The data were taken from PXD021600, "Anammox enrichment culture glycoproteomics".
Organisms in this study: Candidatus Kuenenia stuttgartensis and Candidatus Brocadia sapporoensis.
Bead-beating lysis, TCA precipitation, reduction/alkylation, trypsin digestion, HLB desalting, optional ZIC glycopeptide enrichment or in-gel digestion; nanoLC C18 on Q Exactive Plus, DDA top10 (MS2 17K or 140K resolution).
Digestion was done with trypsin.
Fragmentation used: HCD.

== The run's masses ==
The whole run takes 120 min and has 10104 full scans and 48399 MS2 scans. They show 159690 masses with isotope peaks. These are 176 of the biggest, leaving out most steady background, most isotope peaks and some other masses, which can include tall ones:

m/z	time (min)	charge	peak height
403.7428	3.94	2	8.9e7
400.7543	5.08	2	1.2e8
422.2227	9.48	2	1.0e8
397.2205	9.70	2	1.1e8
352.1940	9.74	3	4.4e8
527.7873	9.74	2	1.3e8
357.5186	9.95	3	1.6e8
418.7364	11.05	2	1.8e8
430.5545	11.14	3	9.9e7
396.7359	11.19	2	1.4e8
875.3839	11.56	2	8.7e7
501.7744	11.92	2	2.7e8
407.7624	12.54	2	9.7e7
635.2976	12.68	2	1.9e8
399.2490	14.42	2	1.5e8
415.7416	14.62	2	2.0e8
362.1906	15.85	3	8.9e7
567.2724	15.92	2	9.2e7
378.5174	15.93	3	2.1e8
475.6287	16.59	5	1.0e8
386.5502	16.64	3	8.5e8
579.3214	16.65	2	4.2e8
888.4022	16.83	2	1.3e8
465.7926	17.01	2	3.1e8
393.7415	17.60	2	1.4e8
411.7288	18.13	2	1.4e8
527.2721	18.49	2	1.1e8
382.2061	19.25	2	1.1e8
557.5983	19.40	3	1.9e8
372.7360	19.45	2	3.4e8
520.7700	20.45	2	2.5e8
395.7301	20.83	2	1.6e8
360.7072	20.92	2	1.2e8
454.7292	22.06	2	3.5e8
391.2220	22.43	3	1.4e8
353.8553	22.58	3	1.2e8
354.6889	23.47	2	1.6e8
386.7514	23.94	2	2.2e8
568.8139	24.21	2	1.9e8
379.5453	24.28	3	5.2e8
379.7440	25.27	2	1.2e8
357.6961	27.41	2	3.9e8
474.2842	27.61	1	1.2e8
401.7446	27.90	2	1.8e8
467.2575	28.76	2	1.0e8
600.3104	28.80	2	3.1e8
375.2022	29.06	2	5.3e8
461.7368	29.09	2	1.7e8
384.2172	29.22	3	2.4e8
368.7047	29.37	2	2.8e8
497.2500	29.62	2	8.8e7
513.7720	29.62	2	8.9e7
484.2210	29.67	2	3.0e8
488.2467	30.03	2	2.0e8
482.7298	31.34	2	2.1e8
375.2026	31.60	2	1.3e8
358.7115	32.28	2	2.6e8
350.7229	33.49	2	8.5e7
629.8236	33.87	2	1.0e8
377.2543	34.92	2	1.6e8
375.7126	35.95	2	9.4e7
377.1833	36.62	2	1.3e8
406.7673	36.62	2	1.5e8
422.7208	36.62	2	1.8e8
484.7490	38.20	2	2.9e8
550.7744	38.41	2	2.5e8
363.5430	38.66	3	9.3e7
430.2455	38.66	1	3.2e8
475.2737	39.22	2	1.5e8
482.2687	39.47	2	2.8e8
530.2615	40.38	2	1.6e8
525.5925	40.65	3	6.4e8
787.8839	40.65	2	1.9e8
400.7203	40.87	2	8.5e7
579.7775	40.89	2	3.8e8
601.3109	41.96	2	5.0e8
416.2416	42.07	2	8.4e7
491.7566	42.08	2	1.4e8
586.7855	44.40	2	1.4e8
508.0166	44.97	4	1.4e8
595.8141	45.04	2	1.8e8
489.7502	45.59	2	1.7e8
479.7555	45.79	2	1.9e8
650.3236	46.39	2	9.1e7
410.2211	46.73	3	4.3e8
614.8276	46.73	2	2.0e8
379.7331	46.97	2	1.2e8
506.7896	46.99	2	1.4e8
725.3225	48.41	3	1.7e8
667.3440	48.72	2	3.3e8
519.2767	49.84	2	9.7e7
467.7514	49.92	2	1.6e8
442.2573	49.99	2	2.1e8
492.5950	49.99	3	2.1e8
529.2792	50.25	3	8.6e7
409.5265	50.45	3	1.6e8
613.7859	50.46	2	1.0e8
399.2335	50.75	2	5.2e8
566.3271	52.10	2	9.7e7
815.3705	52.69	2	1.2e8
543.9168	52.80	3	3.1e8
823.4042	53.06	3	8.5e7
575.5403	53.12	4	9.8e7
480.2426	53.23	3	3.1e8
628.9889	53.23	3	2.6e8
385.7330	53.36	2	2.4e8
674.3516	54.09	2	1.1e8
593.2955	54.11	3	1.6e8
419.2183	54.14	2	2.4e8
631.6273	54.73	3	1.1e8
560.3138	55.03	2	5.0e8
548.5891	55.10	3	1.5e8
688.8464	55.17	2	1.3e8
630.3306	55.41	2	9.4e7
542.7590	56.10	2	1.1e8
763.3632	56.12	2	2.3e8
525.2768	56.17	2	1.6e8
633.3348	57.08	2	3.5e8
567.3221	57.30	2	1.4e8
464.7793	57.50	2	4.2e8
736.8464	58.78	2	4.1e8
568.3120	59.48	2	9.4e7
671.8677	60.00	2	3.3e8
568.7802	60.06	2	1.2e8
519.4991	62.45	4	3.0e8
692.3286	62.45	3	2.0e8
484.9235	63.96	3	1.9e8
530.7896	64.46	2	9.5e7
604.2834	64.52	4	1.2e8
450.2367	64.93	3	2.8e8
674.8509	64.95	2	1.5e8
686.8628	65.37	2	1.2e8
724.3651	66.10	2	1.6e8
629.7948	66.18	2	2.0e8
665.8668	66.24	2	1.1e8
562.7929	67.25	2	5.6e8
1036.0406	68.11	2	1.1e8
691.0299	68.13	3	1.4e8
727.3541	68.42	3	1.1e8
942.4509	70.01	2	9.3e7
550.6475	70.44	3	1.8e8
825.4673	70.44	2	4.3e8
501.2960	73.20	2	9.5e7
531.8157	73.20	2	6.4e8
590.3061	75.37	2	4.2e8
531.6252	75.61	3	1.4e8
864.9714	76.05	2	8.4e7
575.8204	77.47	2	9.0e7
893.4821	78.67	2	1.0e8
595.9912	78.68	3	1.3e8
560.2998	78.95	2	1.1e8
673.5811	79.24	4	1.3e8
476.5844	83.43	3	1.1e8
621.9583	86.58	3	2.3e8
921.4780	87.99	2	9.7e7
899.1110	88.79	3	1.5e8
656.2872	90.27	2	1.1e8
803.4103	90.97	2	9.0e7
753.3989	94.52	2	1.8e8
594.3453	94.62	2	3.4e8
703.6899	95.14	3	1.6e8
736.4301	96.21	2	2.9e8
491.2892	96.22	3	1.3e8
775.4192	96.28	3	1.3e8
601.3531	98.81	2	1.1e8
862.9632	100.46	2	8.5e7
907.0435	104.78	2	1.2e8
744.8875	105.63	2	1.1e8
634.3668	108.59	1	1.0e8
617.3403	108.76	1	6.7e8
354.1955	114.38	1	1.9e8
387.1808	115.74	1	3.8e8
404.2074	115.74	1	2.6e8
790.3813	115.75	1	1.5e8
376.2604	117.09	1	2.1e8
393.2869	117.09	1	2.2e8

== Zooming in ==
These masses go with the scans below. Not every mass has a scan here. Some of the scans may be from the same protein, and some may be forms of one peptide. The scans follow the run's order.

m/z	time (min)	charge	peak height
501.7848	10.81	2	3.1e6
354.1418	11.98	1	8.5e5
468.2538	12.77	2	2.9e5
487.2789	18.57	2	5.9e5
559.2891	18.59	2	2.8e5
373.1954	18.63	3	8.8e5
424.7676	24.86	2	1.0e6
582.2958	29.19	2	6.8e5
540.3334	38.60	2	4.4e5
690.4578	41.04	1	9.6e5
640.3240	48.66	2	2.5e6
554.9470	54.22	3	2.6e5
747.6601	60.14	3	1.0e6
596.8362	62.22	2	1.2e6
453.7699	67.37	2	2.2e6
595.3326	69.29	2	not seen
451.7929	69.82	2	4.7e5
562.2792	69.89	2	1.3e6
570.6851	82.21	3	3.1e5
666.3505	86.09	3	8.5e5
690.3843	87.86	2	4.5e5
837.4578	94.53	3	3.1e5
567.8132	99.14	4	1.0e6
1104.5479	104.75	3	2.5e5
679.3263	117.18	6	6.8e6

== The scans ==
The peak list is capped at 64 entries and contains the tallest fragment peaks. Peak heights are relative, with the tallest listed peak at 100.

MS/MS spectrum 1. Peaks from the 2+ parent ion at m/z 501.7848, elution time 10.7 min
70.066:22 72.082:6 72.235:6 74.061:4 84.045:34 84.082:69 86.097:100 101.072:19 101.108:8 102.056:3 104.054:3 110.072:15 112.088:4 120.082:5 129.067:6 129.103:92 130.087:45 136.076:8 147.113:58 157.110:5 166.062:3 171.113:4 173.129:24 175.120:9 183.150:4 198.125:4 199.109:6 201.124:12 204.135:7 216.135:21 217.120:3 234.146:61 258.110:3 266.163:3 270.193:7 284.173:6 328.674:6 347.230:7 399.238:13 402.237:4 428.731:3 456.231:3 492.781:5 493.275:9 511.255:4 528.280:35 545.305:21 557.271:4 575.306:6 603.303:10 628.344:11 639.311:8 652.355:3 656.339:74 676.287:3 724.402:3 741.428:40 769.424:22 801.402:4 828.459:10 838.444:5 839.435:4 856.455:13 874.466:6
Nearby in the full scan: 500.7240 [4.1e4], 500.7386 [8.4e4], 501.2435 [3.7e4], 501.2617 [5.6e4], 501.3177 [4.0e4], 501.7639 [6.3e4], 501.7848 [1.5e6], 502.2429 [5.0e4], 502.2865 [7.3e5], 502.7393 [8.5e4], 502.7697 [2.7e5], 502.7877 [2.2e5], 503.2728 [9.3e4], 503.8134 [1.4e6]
Ion assignments:
mz,ion
147.11,y1
234.15,y2
347.23,y3
270.19,b2
399.24,b3
528.28,b4
656.34,b5
328.67,b5++
769.42,b6
856.46,b7
428.73,b7++
129.10,y1-H2O
130.09,y1-NH3
216.14,y2-H2O
217.12,y2-NH3
511.26,b4-NH3
639.31,b5-NH3
838.44,b7-H2O
839.44,b7-NH3
628.34,a5
741.43,a6
828.46,a7
492.78,precursor-H2O++
493.28,precursor-NH3++
173.13,int LS-CO
201.12,int LS
258.11,int EQ
84.05,E-H2O immonium
84.08,K-NH3 immonium
86.10,L/I immonium
101.07,Q immonium
101.11,K immonium
102.06,E immonium
112.09,R-NH3 immonium
Likeliest peptide: RIEEQLSK (confidence 99%)
Protein: LL-diaminopimelate aminotransferase (dapC, Q1Q3U7, Kuenenia stuttgartiensis)

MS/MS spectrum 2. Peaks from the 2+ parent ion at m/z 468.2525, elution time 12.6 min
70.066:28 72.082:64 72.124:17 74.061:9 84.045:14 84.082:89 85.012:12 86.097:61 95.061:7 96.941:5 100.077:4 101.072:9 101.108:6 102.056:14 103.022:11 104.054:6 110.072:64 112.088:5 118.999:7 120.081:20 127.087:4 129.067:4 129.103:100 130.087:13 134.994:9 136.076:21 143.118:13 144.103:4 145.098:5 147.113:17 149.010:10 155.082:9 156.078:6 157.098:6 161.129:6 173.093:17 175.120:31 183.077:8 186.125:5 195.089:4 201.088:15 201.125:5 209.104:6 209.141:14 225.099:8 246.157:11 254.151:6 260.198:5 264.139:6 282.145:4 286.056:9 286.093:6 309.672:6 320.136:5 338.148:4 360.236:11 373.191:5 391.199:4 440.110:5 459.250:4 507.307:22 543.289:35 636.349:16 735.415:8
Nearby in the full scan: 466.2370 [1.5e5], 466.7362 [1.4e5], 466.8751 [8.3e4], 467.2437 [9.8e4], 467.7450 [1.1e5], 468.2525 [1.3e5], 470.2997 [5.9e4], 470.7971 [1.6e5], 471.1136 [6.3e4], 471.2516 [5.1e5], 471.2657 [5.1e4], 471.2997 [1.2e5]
Ion assignments:
mz,ion
175.12,y1
360.24,y3
507.31,y4
636.35,y5
735.42,y6
201.09,b2
309.67,y5-H2O++
183.08,b2-H2O
282.15,b3-H2O
102.06,a1
173.09,a2
459.25,precursor-H2O++
72.08,V immonium
84.05,E-H2O immonium
84.08,K-NH3 immonium
101.11,K immonium
112.09,R-NH3 immonium
120.08,F immonium
Likeliest peptide: EAVEFGKR (confidence 99%)
Protein: LL-diaminopimelate aminotransferase (dapC, Q1Q3U7, Kuenenia stuttgartiensis)

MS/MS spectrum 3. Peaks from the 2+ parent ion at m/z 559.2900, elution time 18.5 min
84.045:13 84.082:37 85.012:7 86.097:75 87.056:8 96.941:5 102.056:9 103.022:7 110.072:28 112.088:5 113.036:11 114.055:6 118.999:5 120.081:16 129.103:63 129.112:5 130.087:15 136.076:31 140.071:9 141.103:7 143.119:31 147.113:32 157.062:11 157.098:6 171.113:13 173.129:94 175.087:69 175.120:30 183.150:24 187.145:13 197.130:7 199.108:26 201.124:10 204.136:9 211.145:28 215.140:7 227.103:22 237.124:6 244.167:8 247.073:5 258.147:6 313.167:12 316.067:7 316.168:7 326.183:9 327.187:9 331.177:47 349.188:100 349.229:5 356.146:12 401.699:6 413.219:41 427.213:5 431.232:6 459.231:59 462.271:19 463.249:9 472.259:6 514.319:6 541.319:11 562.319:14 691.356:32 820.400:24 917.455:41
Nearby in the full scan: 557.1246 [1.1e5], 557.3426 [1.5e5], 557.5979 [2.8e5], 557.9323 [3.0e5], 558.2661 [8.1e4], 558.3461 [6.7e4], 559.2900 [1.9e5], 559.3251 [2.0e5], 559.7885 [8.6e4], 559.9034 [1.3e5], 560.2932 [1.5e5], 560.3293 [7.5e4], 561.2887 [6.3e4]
Ion assignments:
mz,ion
175.12,y1
463.25,y3
562.32,y4
691.36,y5
820.40,y6
917.46,y7
459.23,y7++
201.12,b2
401.70,y6-H2O++
173.13,a2
356.15,int PEE
84.05,E-H2O immonium
84.08,K-NH3 immonium
86.10,L/I immonium
102.06,E immonium
112.09,R-NH3 immonium
Likeliest peptide: SIPEEVC(+57.02)KR (confidence 99%)
Protein: LL-diaminopimelate aminotransferase (dapC, Q1Q3U7, Kuenenia stuttgartiensis)

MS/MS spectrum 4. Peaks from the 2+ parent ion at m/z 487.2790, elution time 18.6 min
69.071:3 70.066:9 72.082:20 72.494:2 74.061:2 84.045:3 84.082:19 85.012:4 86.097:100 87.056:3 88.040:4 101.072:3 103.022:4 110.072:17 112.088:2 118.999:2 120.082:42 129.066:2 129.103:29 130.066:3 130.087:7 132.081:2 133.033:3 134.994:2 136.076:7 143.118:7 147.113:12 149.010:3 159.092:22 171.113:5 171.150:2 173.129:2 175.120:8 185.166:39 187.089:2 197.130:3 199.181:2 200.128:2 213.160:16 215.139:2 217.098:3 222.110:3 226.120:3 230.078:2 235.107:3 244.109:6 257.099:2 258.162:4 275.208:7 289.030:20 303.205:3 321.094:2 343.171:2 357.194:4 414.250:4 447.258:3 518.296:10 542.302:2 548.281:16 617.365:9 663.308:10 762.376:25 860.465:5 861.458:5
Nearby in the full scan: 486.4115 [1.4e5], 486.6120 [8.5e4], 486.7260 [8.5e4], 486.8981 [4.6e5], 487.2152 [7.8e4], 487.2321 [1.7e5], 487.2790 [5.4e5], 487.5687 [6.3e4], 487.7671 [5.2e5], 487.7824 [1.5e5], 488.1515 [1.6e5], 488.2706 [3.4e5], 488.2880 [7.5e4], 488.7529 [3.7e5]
Ion assignments:
mz,ion
147.11,y1
275.21,y2
447.26,y4
518.30,y5
617.37,y6
860.47,y8
171.11,b2
357.19,b3
129.10,y1-H2O
130.09,y1-NH3
143.12,a2
72.08,V immonium
84.08,K-NH3 immonium
86.10,L/I immonium
88.04,D immonium
159.09,W immonium
Likeliest peptide: IGWVAGDKK (confidence 99%)
Protein: LL-diaminopimelate aminotransferase (dapC, Q1Q3U7, Kuenenia stuttgartiensis)

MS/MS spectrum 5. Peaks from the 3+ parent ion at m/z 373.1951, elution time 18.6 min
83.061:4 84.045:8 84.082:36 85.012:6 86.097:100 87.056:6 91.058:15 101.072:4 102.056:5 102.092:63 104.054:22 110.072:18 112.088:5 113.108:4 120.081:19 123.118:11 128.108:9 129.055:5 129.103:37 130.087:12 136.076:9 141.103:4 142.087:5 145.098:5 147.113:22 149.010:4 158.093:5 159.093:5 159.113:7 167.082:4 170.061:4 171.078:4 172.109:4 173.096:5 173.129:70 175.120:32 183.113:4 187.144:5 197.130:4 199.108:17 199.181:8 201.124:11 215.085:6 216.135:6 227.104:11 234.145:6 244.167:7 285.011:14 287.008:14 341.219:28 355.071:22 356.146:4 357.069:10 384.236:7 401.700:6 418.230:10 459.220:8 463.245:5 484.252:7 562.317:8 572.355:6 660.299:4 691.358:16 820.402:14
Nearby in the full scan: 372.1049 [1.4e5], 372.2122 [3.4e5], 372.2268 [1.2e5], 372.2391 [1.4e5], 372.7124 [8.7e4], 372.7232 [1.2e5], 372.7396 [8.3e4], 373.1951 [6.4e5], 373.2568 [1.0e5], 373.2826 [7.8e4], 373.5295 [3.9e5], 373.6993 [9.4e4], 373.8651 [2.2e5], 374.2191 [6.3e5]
The same neutral mass as scan 3, in a different charge state and at about the same time. Shared peaks include scan 3's b2, y1, y3, y4, y5 and y6.
Ion assignments:
mz,ion
175.12,y1
463.25,y3
562.32,y4
691.36,y5
820.40,y6
201.12,b2
158.09,y1-NH3
401.70,y6-H2O++
183.11,b2-H2O
173.13,a2
356.15,int PEE
84.05,E-H2O immonium
84.08,K-NH3 immonium
86.10,L/I immonium
102.06,E immonium
112.09,R-NH3 immonium
Likeliest peptide: SIPEEVC(+57.02)KR (confidence 99%)
Protein: LL-diaminopimelate aminotransferase (dapC, Q1Q3U7, Kuenenia stuttgartiensis)

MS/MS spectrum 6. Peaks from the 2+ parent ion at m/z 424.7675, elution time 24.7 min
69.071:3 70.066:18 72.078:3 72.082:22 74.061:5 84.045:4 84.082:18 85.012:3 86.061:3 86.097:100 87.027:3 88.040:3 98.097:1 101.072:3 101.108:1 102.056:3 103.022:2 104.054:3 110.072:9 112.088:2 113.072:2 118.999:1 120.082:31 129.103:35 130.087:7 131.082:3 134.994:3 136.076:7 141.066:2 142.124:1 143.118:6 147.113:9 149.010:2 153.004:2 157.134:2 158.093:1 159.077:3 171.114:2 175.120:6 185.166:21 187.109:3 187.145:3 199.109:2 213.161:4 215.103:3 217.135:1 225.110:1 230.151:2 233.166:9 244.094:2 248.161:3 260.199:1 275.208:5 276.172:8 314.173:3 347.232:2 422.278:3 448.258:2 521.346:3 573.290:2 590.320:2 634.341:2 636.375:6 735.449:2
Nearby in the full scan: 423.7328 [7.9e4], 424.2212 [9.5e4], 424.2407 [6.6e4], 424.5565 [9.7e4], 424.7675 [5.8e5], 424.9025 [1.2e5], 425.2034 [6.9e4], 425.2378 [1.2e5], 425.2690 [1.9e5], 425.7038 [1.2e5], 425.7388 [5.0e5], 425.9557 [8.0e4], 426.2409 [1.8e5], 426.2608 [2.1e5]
Ion assignments:
mz,ion
147.11,y1
275.21,y2
422.28,y3
521.35,y4
636.38,y5
735.45,y6
213.16,b2
129.10,y1-H2O
130.09,y1-NH3
185.17,a2
187.11,int VD-CO
215.10,int VD
276.17,int FK
314.17,int VDV
72.08,V immonium
84.08,K-NH3 immonium
86.10,L/I immonium
88.04,D immonium
101.11,K immonium
120.08,F immonium
Likeliest peptide: IVDVFKK (confidence 98%)
Protein: LL-diaminopimelate aminotransferase (dapC, Q1Q3U7, Kuenenia stuttgartiensis)

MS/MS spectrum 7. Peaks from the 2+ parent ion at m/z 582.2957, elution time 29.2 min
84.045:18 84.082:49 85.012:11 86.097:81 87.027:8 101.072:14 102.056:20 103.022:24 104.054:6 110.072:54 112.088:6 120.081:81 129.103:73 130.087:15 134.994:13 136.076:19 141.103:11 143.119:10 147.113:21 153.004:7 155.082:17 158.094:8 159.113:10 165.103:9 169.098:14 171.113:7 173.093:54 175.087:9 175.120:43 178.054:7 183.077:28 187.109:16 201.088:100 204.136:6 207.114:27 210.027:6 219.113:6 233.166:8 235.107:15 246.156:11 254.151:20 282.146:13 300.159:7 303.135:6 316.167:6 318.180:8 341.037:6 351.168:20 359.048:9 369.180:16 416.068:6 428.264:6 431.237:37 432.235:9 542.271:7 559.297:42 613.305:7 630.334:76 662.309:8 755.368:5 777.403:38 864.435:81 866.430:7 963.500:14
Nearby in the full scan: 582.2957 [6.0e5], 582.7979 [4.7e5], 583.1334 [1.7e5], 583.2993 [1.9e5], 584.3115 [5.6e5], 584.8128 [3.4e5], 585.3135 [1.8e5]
Ion assignments:
mz,ion
175.12,y1
246.16,y2
431.24,y4
559.30,y5
630.33,y6
777.40,y7
864.44,y8
963.50,y9
201.09,b2
300.16,b3
158.09,y1-NH3
542.27,y5-NH3
613.31,y6-NH3
183.08,b2-H2O
282.15,b3-H2O
369.18,b4-H2O
102.06,a1
173.09,a2
143.12,int AV-CO
159.11,int VS-CO
169.10,int VS-H2O
171.11,int AV
187.11,int VS
207.11,int SF-CO
219.11,int FA
235.11,int SF
84.05,E-H2O immonium
101.07,Q immonium
112.09,R-NH3 immonium
120.08,F immonium
Likeliest peptide: EAVSFAQGQAR (confidence 99%)
Protein: DUF86 domain-containing protein (KsCSTR_09040, Q1PZ41, Kuenenia stuttgartiensis)

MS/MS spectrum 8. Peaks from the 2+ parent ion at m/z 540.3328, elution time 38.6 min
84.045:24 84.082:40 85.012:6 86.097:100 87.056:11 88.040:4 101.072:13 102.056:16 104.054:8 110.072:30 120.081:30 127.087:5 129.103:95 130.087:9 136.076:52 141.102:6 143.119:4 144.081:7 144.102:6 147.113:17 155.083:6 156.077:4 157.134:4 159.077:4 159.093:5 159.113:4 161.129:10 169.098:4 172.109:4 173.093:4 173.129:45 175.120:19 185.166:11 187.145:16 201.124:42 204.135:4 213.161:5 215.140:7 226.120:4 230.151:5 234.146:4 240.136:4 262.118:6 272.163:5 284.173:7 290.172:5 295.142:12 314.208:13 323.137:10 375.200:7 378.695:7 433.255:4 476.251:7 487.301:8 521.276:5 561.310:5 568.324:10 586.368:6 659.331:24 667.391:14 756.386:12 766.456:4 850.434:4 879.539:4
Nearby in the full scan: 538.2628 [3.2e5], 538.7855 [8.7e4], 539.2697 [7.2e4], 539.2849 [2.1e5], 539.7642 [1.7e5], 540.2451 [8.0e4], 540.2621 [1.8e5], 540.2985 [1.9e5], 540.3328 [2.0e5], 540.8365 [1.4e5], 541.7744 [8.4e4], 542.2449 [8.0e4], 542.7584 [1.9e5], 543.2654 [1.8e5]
Ion assignments:
mz,ion
147.11,y1
284.17,y2
568.32,y5
667.39,y6
766.46,y7
879.54,y8
201.12,b2
314.21,b3
129.10,y1-H2O
130.09,y1-NH3
173.13,a2
84.08,K-NH3 immonium
86.10,L/I immonium
87.06,N immonium
110.07,H immonium
Likeliest peptide: SILVVGLNHK (confidence 99%)
Protein: Glutamyl-tRNA reductase (hemA, Q1Q0K1, Kuenenia stuttgartiensis)

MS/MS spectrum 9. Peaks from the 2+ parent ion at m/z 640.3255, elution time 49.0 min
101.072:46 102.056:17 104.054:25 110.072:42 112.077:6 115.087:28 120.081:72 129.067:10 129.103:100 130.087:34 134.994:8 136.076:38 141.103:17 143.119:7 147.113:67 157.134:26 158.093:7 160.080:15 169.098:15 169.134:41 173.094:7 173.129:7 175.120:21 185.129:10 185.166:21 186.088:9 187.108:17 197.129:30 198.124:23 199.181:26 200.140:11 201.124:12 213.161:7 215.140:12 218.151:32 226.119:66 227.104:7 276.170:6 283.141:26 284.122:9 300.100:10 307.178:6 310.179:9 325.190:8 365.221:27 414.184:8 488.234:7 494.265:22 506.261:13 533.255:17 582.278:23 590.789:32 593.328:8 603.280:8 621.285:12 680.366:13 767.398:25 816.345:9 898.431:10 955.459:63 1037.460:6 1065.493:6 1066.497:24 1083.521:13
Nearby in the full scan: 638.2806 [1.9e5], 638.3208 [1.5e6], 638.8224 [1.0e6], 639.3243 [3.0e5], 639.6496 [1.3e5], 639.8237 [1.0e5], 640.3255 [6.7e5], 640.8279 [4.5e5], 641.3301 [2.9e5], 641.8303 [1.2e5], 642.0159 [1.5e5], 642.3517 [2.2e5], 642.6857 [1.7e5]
Ion assignments:
mz,ion
147.11,y1
218.15,y2
365.22,y3
494.27,y4
593.33,y5
680.37,y6
767.40,y7
898.43,y8
955.46,y9
1083.52,y10
590.79,y11++
197.13,b2
325.19,b3
129.10,y1-H2O
130.09,y1-NH3
200.14,y2-H2O
201.12,y2-NH3
1065.49,y10-H2O
1066.50,y10-NH3
533.26,y10-H2O++
307.18,b3-H2O
582.28,b6-H2O
169.13,a2
158.09,int QG-CO
169.10,int SV-H2O
186.09,int QG
187.11,int SV
198.12,int PQ-CO
226.12,int PQ
283.14,int PQG
414.18,int PQGM
101.07,Q immonium
102.06,E immonium
104.05,M immonium
120.08,F immonium
Likeliest peptide: VPQGMSSVEFAK (confidence 99%)
Protein: LL-diaminopimelate aminotransferase (dapC, Q1Q3U7, Kuenenia stuttgartiensis)

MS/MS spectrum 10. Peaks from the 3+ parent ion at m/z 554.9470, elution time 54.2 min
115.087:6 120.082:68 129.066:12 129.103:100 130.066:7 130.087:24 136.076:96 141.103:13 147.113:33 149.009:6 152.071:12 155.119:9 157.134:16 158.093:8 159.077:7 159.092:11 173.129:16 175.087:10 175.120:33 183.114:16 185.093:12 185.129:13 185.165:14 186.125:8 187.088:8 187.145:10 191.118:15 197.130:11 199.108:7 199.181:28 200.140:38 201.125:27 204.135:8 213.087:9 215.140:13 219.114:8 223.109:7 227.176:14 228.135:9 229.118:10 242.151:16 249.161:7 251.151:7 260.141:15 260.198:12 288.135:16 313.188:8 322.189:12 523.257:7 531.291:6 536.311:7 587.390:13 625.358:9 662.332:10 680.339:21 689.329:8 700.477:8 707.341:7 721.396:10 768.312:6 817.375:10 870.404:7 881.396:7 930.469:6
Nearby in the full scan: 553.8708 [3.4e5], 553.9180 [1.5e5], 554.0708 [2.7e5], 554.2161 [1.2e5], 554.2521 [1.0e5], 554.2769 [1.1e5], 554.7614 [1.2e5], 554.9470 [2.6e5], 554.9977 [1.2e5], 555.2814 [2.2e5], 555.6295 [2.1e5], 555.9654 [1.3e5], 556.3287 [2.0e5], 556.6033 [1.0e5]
Ion assignments:
mz,ion
175.12,y1
322.19,y2
680.34,y6
523.26,b5
707.34,b7
870.40,b8
158.09,y1-NH3
662.33,y6-H2O
199.11,b2-NH3
689.33,b7-H2O
120.08,F immonium
136.08,Y immonium
Likeliest peptide: KSSGYPSYIGTAEFR (confidence 90%)
Protein: LL-diaminopimelate aminotransferase (dapC, Q1Q3U7, Kuenenia stuttgartiensis)

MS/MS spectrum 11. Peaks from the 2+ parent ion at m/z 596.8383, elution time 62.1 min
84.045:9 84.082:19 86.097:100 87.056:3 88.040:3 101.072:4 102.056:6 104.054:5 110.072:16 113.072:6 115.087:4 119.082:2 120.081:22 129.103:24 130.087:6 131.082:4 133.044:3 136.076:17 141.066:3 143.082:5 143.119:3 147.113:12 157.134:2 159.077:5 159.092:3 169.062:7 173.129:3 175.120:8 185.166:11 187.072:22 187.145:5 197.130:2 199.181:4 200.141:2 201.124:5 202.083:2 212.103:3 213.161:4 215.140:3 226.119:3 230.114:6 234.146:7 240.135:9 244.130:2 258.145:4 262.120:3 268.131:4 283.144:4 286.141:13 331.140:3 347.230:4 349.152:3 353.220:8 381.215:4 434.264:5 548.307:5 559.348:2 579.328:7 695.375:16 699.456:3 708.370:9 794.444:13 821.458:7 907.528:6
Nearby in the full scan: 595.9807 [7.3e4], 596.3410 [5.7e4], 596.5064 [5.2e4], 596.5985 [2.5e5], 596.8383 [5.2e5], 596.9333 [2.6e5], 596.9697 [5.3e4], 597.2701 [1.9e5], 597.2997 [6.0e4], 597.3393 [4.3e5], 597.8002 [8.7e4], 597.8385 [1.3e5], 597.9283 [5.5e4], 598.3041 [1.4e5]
Ion assignments:
mz,ion
147.11,y1
234.15,y2
347.23,y3
434.26,y4
548.31,y5
695.38,y6
794.44,y7
907.53,y8
187.07,b2
286.14,b3
129.10,y1-H2O
130.09,y1-NH3
169.06,b2-H2O
268.13,b3-H2O
381.22,b4-H2O
102.06,a1
159.08,a2
258.15,a3
173.13,int SL-CO
185.17,int VI-CO
201.12,int SL
202.08,int NS
213.16,int VI
262.12,int FN
331.14,int FNS-H2O
349.15,int FNS
84.05,E-H2O immonium
84.08,K-NH3 immonium
86.10,L/I immonium
87.06,N immonium
120.08,F immonium
Likeliest peptide: EGVIVFNSLSK (confidence 90%)
Protein: LL-diaminopimelate aminotransferase (dapC, Q1Q3U7, Kuenenia stuttgartiensis)
Further peaks fit a co-eluting peptide: AATQIEGFLSR (2+), giving b2 143.08, y1 175.12, b3 244.13, y5 579.33, y6 708.37, y7 821.46

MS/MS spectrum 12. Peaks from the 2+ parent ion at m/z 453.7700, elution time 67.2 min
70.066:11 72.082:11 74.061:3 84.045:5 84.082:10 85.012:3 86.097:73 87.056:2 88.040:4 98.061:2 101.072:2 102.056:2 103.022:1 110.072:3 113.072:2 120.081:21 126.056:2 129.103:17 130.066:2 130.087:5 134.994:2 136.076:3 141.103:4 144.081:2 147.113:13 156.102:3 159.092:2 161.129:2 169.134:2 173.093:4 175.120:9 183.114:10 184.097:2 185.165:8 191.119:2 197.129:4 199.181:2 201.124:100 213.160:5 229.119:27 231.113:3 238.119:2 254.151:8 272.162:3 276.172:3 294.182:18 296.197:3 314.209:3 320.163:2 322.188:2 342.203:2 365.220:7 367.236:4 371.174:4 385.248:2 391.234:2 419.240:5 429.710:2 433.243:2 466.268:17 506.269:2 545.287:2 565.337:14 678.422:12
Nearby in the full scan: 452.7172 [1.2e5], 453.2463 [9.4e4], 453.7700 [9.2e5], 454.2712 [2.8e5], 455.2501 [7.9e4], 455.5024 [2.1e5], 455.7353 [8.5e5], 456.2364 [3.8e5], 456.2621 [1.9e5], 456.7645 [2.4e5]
Ion assignments:
mz,ion
147.11,y1
294.18,y2
365.22,y3
466.27,y4
565.34,y5
678.42,y6
229.12,b2
342.20,b3
129.10,y1-H2O
130.09,y1-NH3
276.17,y2-H2O
88.04,a1
201.12,a2
314.21,a3
173.09,int TA
185.17,int LV-CO
213.16,int LV
254.15,int VTA-H2O
272.16,int VTA
320.16,int TAF
385.25,int LVTA
72.08,V immonium
74.06,T immonium
84.08,K-NH3 immonium
86.10,L/I immonium
120.08,F immonium
Likeliest peptide: DLLVTAFK (confidence 99%)
Protein: LL-diaminopimelate aminotransferase (dapC, Q1Q3U7, Kuenenia stuttgartiensis)

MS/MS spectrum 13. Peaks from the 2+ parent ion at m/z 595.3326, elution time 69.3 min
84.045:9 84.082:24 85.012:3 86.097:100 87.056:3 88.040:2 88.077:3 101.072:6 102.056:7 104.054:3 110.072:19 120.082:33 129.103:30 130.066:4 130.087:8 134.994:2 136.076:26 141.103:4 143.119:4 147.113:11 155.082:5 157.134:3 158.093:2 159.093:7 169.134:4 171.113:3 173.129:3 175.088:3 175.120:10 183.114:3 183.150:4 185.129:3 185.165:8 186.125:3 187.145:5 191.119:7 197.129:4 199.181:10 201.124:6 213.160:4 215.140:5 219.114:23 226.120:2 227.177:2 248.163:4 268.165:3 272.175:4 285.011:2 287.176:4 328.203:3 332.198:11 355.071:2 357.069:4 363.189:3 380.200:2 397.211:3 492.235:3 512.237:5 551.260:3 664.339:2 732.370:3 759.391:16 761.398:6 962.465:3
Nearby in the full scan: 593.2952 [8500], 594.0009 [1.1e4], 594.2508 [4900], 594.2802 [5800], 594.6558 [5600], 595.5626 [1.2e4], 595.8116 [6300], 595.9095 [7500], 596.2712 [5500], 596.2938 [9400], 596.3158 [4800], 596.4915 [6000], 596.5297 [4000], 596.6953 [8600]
Ion assignments:
mz,ion
147.11,y1
248.16,y2
363.19,y3
492.24,y4
759.39,y7
380.20,y7++
219.11,b2
332.20,b3
129.10,y1-H2O
130.09,y1-NH3
191.12,a2
143.12,int GI-CO
155.08,int PG
157.13,int AL-CO
169.13,int VP-CO
171.11,int GI
185.13,int AL
185.17,int LV-CO
197.13,int VP
213.16,int LV
268.17,int PGI
397.21,int PGIE
512.24,int PGIED
84.05,E-H2O immonium
84.08,K-NH3 immonium
86.10,L/I immonium
88.04,D immonium
102.06,E immonium
120.08,F immonium
Likeliest peptide: FALVPGIEDTK (confidence 99%)
Protein: LL-diaminopimelate aminotransferase (dapC, Q1Q3U7, Kuenenia stuttgartiensis)

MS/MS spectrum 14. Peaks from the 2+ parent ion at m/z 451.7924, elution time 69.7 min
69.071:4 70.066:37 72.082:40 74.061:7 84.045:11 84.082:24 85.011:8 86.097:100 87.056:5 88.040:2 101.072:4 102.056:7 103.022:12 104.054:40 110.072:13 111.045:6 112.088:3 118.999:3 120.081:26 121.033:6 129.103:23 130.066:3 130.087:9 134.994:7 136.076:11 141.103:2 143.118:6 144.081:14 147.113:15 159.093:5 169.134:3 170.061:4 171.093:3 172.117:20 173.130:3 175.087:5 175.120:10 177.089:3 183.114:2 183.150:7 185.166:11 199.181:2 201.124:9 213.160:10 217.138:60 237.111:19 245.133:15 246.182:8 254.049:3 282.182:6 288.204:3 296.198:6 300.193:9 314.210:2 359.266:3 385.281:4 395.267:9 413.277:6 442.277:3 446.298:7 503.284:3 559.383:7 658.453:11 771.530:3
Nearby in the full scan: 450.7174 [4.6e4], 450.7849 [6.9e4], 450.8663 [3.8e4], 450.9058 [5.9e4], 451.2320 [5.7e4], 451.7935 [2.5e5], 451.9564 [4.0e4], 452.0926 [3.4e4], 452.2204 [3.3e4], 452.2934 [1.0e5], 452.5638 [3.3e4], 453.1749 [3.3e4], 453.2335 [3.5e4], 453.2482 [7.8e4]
Ion assignments:
mz,ion
147.11,y1
246.18,y2
359.27,y3
446.30,y4
559.38,y5
658.45,y6
771.53,y7
245.13,b2
129.10,y1-H2O
130.09,y1-NH3
217.14,a2
173.13,int LS-CO
183.11,int LS-H2O
185.17,int LV-CO
201.12,int LS
213.16,int LV
282.18,int VLS-H2O
296.20,int LSL-H2O
300.19,int VLS
314.21,int LSL
413.28,int LVLS
72.08,V immonium
84.08,K-NH3 immonium
86.10,L/I immonium
104.05,M immonium
Likeliest peptide: MLVLSLVK (confidence 99%)
Protein: DUF86 domain-containing protein (KsCSTR_09040, Q1PZ41, Kuenenia stuttgartiensis)

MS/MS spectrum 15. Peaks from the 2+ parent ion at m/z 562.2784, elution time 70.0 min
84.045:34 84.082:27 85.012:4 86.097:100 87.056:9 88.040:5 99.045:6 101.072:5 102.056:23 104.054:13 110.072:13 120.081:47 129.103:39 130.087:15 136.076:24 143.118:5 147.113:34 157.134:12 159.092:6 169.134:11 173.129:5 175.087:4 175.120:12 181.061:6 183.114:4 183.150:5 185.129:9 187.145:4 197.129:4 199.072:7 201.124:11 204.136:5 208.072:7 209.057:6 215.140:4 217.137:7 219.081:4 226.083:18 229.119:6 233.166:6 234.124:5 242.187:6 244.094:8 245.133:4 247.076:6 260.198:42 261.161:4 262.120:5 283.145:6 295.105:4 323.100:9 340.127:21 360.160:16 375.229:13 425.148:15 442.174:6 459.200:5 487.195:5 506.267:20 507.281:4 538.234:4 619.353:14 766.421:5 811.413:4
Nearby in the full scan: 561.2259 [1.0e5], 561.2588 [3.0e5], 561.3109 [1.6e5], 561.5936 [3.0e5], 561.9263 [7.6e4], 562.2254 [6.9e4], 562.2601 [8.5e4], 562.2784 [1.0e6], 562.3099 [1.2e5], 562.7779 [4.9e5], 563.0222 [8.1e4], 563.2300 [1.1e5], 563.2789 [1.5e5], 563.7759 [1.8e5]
Ion assignments:
mz,ion
147.11,y1
260.20,y2
375.23,y3
506.27,y4
619.35,y5
766.42,y6
244.09,b2
129.10,y1-H2O
130.09,y1-NH3
242.19,y2-H2O
226.08,b2-H2O
340.13,b3-H2O
487.20,b4-H2O
102.06,a1
201.12,int DL-CO
217.14,int LM-CO
219.08,int MD-CO
229.12,int DL
233.17,int FL-CO
234.12,int NF-CO
245.13,int LM
247.08,int MD
261.16,int FL
262.12,int NF
360.16,int LMD
84.05,E-H2O immonium
84.08,K-NH3 immonium
86.10,L/I immonium
87.06,N immonium
88.04,D immonium
104.05,M immonium
120.08,F immonium
Likeliest peptide: ENNFLMDLK (confidence 99%)
Protein: LL-diaminopimelate aminotransferase (dapC, Q1Q3U7, Kuenenia stuttgartiensis)

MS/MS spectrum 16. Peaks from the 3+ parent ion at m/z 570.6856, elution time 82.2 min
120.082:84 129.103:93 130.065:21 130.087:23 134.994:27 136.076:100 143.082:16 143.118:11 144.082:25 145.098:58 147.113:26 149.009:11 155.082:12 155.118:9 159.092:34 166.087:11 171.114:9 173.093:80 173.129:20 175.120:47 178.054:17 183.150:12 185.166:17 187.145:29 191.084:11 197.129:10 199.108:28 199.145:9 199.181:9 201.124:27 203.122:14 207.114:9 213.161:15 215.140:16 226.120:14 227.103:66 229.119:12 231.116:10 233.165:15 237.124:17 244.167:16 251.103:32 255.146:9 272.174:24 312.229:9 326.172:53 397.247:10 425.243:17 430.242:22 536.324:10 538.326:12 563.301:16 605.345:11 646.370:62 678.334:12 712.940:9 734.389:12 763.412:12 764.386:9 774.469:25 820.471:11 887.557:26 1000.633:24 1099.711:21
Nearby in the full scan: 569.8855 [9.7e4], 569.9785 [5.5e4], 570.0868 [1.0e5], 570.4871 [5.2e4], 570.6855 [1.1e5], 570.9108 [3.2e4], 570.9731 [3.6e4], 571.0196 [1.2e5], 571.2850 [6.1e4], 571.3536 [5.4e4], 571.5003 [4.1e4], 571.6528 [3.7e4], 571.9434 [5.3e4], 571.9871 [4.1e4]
Ion assignments:
mz,ion
175.12,y1
646.37,y5
774.47,y6
887.56,y7
1000.63,y8
1099.71,y9
712.94,y12++
173.09,b2
155.08,b2-H2O
145.10,a2
312.23,int VVL
326.17,int PEV
425.24,int PEVV
538.33,int PEVVL
120.08,F immonium
Likeliest peptide: TALPEVVLIKPQVFR (confidence 99%)
Protein: dTDP-4-dehydrorhamnose 3,5-epimerase (rfbC, Q1PZ73, Kuenenia stuttgartiensis)

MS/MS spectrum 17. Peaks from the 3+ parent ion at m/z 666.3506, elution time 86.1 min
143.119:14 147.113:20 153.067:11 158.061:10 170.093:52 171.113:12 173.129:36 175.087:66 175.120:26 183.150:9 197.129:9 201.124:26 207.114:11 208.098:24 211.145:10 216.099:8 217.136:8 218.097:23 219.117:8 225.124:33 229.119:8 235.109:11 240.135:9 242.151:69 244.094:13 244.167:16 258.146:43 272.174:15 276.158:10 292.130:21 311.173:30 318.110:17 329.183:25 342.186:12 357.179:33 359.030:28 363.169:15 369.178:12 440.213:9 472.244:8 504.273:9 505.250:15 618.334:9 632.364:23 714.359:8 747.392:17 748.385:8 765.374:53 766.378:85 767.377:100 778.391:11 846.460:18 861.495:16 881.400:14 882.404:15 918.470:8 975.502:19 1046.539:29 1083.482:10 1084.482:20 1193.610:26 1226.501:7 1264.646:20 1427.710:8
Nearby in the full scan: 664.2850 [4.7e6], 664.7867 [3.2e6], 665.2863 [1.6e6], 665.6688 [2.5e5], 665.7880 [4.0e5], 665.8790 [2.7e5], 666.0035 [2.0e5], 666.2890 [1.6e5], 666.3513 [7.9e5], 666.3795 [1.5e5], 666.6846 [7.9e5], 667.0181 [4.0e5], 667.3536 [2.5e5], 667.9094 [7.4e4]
Ion assignments:
mz,ion
147.11,y1
276.16,y2
504.27,y4
632.36,y5
747.39,y6
846.46,y7
975.50,y8
1046.54,y9
1193.61,y10
1264.65,y11
1427.71,y12
714.36,y12++
778.39,y14++
242.15,b2
329.18,b3
258.15,y2-H2O
225.12,b2-NH3
311.17,b3-H2O
292.13,int GAY
363.17,int GAYA
472.24,int EVDK
Likeliest peptide: LQSIGAYAFAEVDKEVEK (confidence 99%)
Protein: LL-diaminopimelate aminotransferase (dapC, Q1Q3U7, Kuenenia stuttgartiensis)

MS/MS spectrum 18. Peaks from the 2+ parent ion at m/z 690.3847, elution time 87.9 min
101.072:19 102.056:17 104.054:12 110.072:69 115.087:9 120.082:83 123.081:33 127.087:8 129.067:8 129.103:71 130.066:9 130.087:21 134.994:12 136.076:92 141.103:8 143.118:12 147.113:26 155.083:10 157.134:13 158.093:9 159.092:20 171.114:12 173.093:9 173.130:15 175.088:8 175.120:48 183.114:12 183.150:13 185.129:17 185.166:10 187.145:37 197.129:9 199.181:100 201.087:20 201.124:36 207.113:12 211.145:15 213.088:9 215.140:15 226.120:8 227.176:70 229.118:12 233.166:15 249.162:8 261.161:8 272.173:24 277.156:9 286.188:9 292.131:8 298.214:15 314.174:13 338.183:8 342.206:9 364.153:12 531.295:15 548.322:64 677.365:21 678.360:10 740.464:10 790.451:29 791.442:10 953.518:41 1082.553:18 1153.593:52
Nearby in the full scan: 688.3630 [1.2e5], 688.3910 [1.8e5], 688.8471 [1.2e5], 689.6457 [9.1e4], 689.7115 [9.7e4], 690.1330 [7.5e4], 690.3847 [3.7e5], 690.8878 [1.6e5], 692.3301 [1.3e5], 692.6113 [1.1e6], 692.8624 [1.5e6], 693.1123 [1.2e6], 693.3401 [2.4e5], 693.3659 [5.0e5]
Ion assignments:
mz,ion
175.12,y1
338.18,y2
548.32,y4
677.37,y5
790.45,y6
953.52,y7
1082.55,y8
1153.59,y9
227.18,b2
298.21,b3
158.09,y1-NH3
531.30,y4-NH3
199.18,a2
157.13,int LA-CO
173.09,int AE-CO
183.15,int PL-CO
185.13,int LA
201.09,int AE
211.15,int PL
249.16,int YL-CO
277.16,int YL
314.17,int LAE
364.15,int AEY
102.06,E immonium
136.08,Y immonium
Likeliest peptide: ILAEYLEPLYR (confidence 99%)
Protein: Cytokinin riboside 5'-monophosphate phosphoribohydrolase (KsCSTR_48170, Q1PVS8, Kuenenia stuttgartiensis)

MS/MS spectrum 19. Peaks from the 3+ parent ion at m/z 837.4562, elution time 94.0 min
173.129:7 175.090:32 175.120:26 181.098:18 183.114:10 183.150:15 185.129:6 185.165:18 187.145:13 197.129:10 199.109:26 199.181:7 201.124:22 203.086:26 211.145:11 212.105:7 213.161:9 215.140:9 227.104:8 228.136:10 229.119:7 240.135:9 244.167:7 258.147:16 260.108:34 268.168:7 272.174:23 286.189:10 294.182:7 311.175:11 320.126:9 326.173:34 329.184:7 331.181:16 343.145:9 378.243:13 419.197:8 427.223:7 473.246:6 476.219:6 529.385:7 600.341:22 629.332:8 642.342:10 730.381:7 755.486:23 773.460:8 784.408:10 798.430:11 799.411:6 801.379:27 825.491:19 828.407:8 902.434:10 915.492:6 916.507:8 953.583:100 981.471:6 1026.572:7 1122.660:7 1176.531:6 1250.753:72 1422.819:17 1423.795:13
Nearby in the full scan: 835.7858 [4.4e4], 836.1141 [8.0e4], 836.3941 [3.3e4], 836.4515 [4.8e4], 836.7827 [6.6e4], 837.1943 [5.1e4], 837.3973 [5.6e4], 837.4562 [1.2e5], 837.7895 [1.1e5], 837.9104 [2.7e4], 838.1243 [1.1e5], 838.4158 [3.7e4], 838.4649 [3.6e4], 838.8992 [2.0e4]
Ion assignments:
mz,ion
529.39,y4
755.49,y6
378.24,y6++
953.58,y8
1250.75,y11
203.09,b2
260.11,b3
286.19,y2-NH3
175.09,a2
240.14,int GVT-H2O
258.15,int GVT
320.13,int DFG
326.17,int PID
419.20,int DFGV
427.22,int TPID
629.33,int PIDFGV
Likeliest peptide: AMGVTPIDFGVGDPTVPTPEIIRK (confidence 90%)
Protein: LL-diaminopimelate aminotransferase (dapC, Q1Q3U7, Kuenenia stuttgartiensis)

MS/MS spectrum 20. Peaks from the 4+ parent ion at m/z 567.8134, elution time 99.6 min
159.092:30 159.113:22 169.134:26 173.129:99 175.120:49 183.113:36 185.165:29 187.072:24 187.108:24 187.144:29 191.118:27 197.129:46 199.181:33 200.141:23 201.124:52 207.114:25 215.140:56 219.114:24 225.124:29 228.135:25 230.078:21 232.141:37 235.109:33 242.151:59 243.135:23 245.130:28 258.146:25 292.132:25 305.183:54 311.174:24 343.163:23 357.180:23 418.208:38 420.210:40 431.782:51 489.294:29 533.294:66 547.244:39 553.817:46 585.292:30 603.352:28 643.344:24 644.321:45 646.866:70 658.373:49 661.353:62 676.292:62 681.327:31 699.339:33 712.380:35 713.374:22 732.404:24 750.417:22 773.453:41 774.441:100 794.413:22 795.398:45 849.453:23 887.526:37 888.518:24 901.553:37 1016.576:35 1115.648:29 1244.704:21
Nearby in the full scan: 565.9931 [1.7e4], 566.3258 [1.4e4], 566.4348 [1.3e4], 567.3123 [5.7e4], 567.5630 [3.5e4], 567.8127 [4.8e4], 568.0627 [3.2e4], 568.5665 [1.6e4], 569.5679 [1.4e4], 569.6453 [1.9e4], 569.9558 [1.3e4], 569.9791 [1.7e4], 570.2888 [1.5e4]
Ion assignments:
mz,ion
175.12,y1
773.45,y6
901.55,y7
1016.58,y8
1115.65,y9
1244.70,y10
658.37,y11++
242.15,b2
200.14,y3-NH3++
225.12,b2-NH3
311.17,b3-H2O
Likeliest peptide: LQSIGAYAFAEVDKEVEKLR with an M+2 precursor (confidence 90%)
Protein: LL-diaminopimelate aminotransferase (dapC, Q1Q3U7, Kuenenia stuttgartiensis)

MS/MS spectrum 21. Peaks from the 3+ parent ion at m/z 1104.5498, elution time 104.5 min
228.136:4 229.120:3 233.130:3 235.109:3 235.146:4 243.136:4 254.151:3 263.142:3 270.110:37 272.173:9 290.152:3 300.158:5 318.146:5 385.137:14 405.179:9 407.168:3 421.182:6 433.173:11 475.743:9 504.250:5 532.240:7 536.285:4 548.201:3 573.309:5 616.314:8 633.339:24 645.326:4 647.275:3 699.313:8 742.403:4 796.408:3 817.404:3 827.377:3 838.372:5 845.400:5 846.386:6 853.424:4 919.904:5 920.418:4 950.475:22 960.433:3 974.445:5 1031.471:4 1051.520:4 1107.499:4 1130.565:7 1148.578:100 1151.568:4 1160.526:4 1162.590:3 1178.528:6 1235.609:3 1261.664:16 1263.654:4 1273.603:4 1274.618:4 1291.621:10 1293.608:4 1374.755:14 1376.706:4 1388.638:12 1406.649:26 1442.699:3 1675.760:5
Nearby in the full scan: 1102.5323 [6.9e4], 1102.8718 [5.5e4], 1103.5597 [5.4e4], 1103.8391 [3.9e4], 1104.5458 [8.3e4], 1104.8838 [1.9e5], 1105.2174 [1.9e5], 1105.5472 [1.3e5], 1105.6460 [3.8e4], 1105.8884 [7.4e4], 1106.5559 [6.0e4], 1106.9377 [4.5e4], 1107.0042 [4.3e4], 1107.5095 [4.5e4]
Ion assignments:
mz,ion
536.29,y4
633.34,y5
796.41,y6
853.42,y7
950.48,y8
475.74,y8++
1051.52,y9
1148.58,y10
1261.66,y11
1374.76,y12
300.16,b3
845.40,b7
974.45,b8
1031.47,b9
1178.53,b10
1291.62,b11
1406.65,b12
1675.76,b15
838.37,b15++
919.90,b16++
616.31,y5-NH3
1130.57,y10-H2O
827.38,b7-H2O
1160.53,b10-H2O
1273.60,b11-H2O
1388.64,b12-H2O
960.43,b17-H2O++
817.40,a7
229.12,int ID
235.15,int YV-CO
263.14,int YV
270.11,int DPG
318.15,int PGY
385.14,int DPGD
433.17,int PGDY
532.24,int PGDYV
645.33,int PGDYVI
Likeliest peptide: EGIFNFHEGFIDPGDYVIIPTPGYPPYTR (confidence 99%)
Protein: LL-diaminopimelate aminotransferase (dapC, Q1Q3U7, Kuenenia stuttgartiensis)

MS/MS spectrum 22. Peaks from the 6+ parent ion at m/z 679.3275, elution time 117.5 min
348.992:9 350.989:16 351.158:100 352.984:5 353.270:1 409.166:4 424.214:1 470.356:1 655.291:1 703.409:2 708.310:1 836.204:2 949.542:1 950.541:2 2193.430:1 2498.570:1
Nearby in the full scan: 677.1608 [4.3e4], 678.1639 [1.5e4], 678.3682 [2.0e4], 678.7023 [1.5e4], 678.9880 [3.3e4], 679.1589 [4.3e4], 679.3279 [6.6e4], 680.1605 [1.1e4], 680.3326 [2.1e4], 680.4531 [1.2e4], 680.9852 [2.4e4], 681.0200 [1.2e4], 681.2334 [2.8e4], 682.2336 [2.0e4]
Ion assignments: -
Likeliest peptide: no reliable match

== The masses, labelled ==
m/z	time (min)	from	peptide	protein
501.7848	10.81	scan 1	RIEEQLSK	dapC
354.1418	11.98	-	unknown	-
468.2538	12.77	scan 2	EAVEFGKR	dapC
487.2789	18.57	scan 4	IGWVAGDKK	dapC
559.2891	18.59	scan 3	SIPEEVC(+57.02)KR	dapC
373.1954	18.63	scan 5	SIPEEVC(+57.02)KR	dapC
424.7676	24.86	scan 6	IVDVFKK	dapC
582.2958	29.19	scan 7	EAVSFAQGQAR	DUF86 domain-containing protein (Q1PZ41)
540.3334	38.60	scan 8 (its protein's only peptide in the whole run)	SILVVGLNHK	hemA (rests on one peptide)
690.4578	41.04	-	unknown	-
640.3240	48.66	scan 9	VPQGMSSVEFAK	dapC
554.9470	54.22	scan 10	KSSGYPSYIGTAEFR	dapC
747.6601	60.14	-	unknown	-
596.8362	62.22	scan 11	EGVIVFNSLSK	dapC
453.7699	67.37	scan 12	DLLVTAFK	dapC
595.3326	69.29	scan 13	FALVPGIEDTK	dapC
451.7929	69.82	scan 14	MLVLSLVK	DUF86 domain-containing protein (Q1PZ41)
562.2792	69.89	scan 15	ENNFLMDLK	dapC
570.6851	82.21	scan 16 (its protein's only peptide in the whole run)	TALPEVVLIKPQVFR	rfbC (rests on one peptide)
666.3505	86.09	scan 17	LQSIGAYAFAEVDKEVEK	dapC
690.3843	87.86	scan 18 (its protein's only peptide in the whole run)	ILAEYLEPLYR	Cytokinin riboside 5'-monophosphate phosphoribohydrolase (Q1PVS8) (rests on one peptide)
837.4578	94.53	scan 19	AMGVTPIDFGVGDPTVPTPEIIRK	dapC
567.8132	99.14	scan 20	LQSIGAYAFAEVDKEVEKLR with an M+2 precursor	dapC
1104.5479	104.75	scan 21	EGIFNFHEGFIDPGDYVIIPTPGYPPYTR	dapC
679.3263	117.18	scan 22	unknown	-

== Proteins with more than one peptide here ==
- Scans 1, 2, 3, 4, 5, 6, 9, 10, 11, 12, 13, 15, 17, 19, 20 and 21: 15 peptides of LL-diaminopimelate aminotransferase (dapC, Q1Q3U7, Kuenenia stuttgartiensis). These scans cover residues 9-52, 62-76, 105-133, 150-167, 191-198, 227-237, 246-261, 300-307, 326-337, 371-381 and 386-393 of its 395 residues.
- Scans 7 and 14: 2 peptides of DUF86 domain-containing protein (KsCSTR_09040, Q1PZ41, Kuenenia stuttgartiensis). These scans cover residues 19-29 and 37-44 of its 116 residues.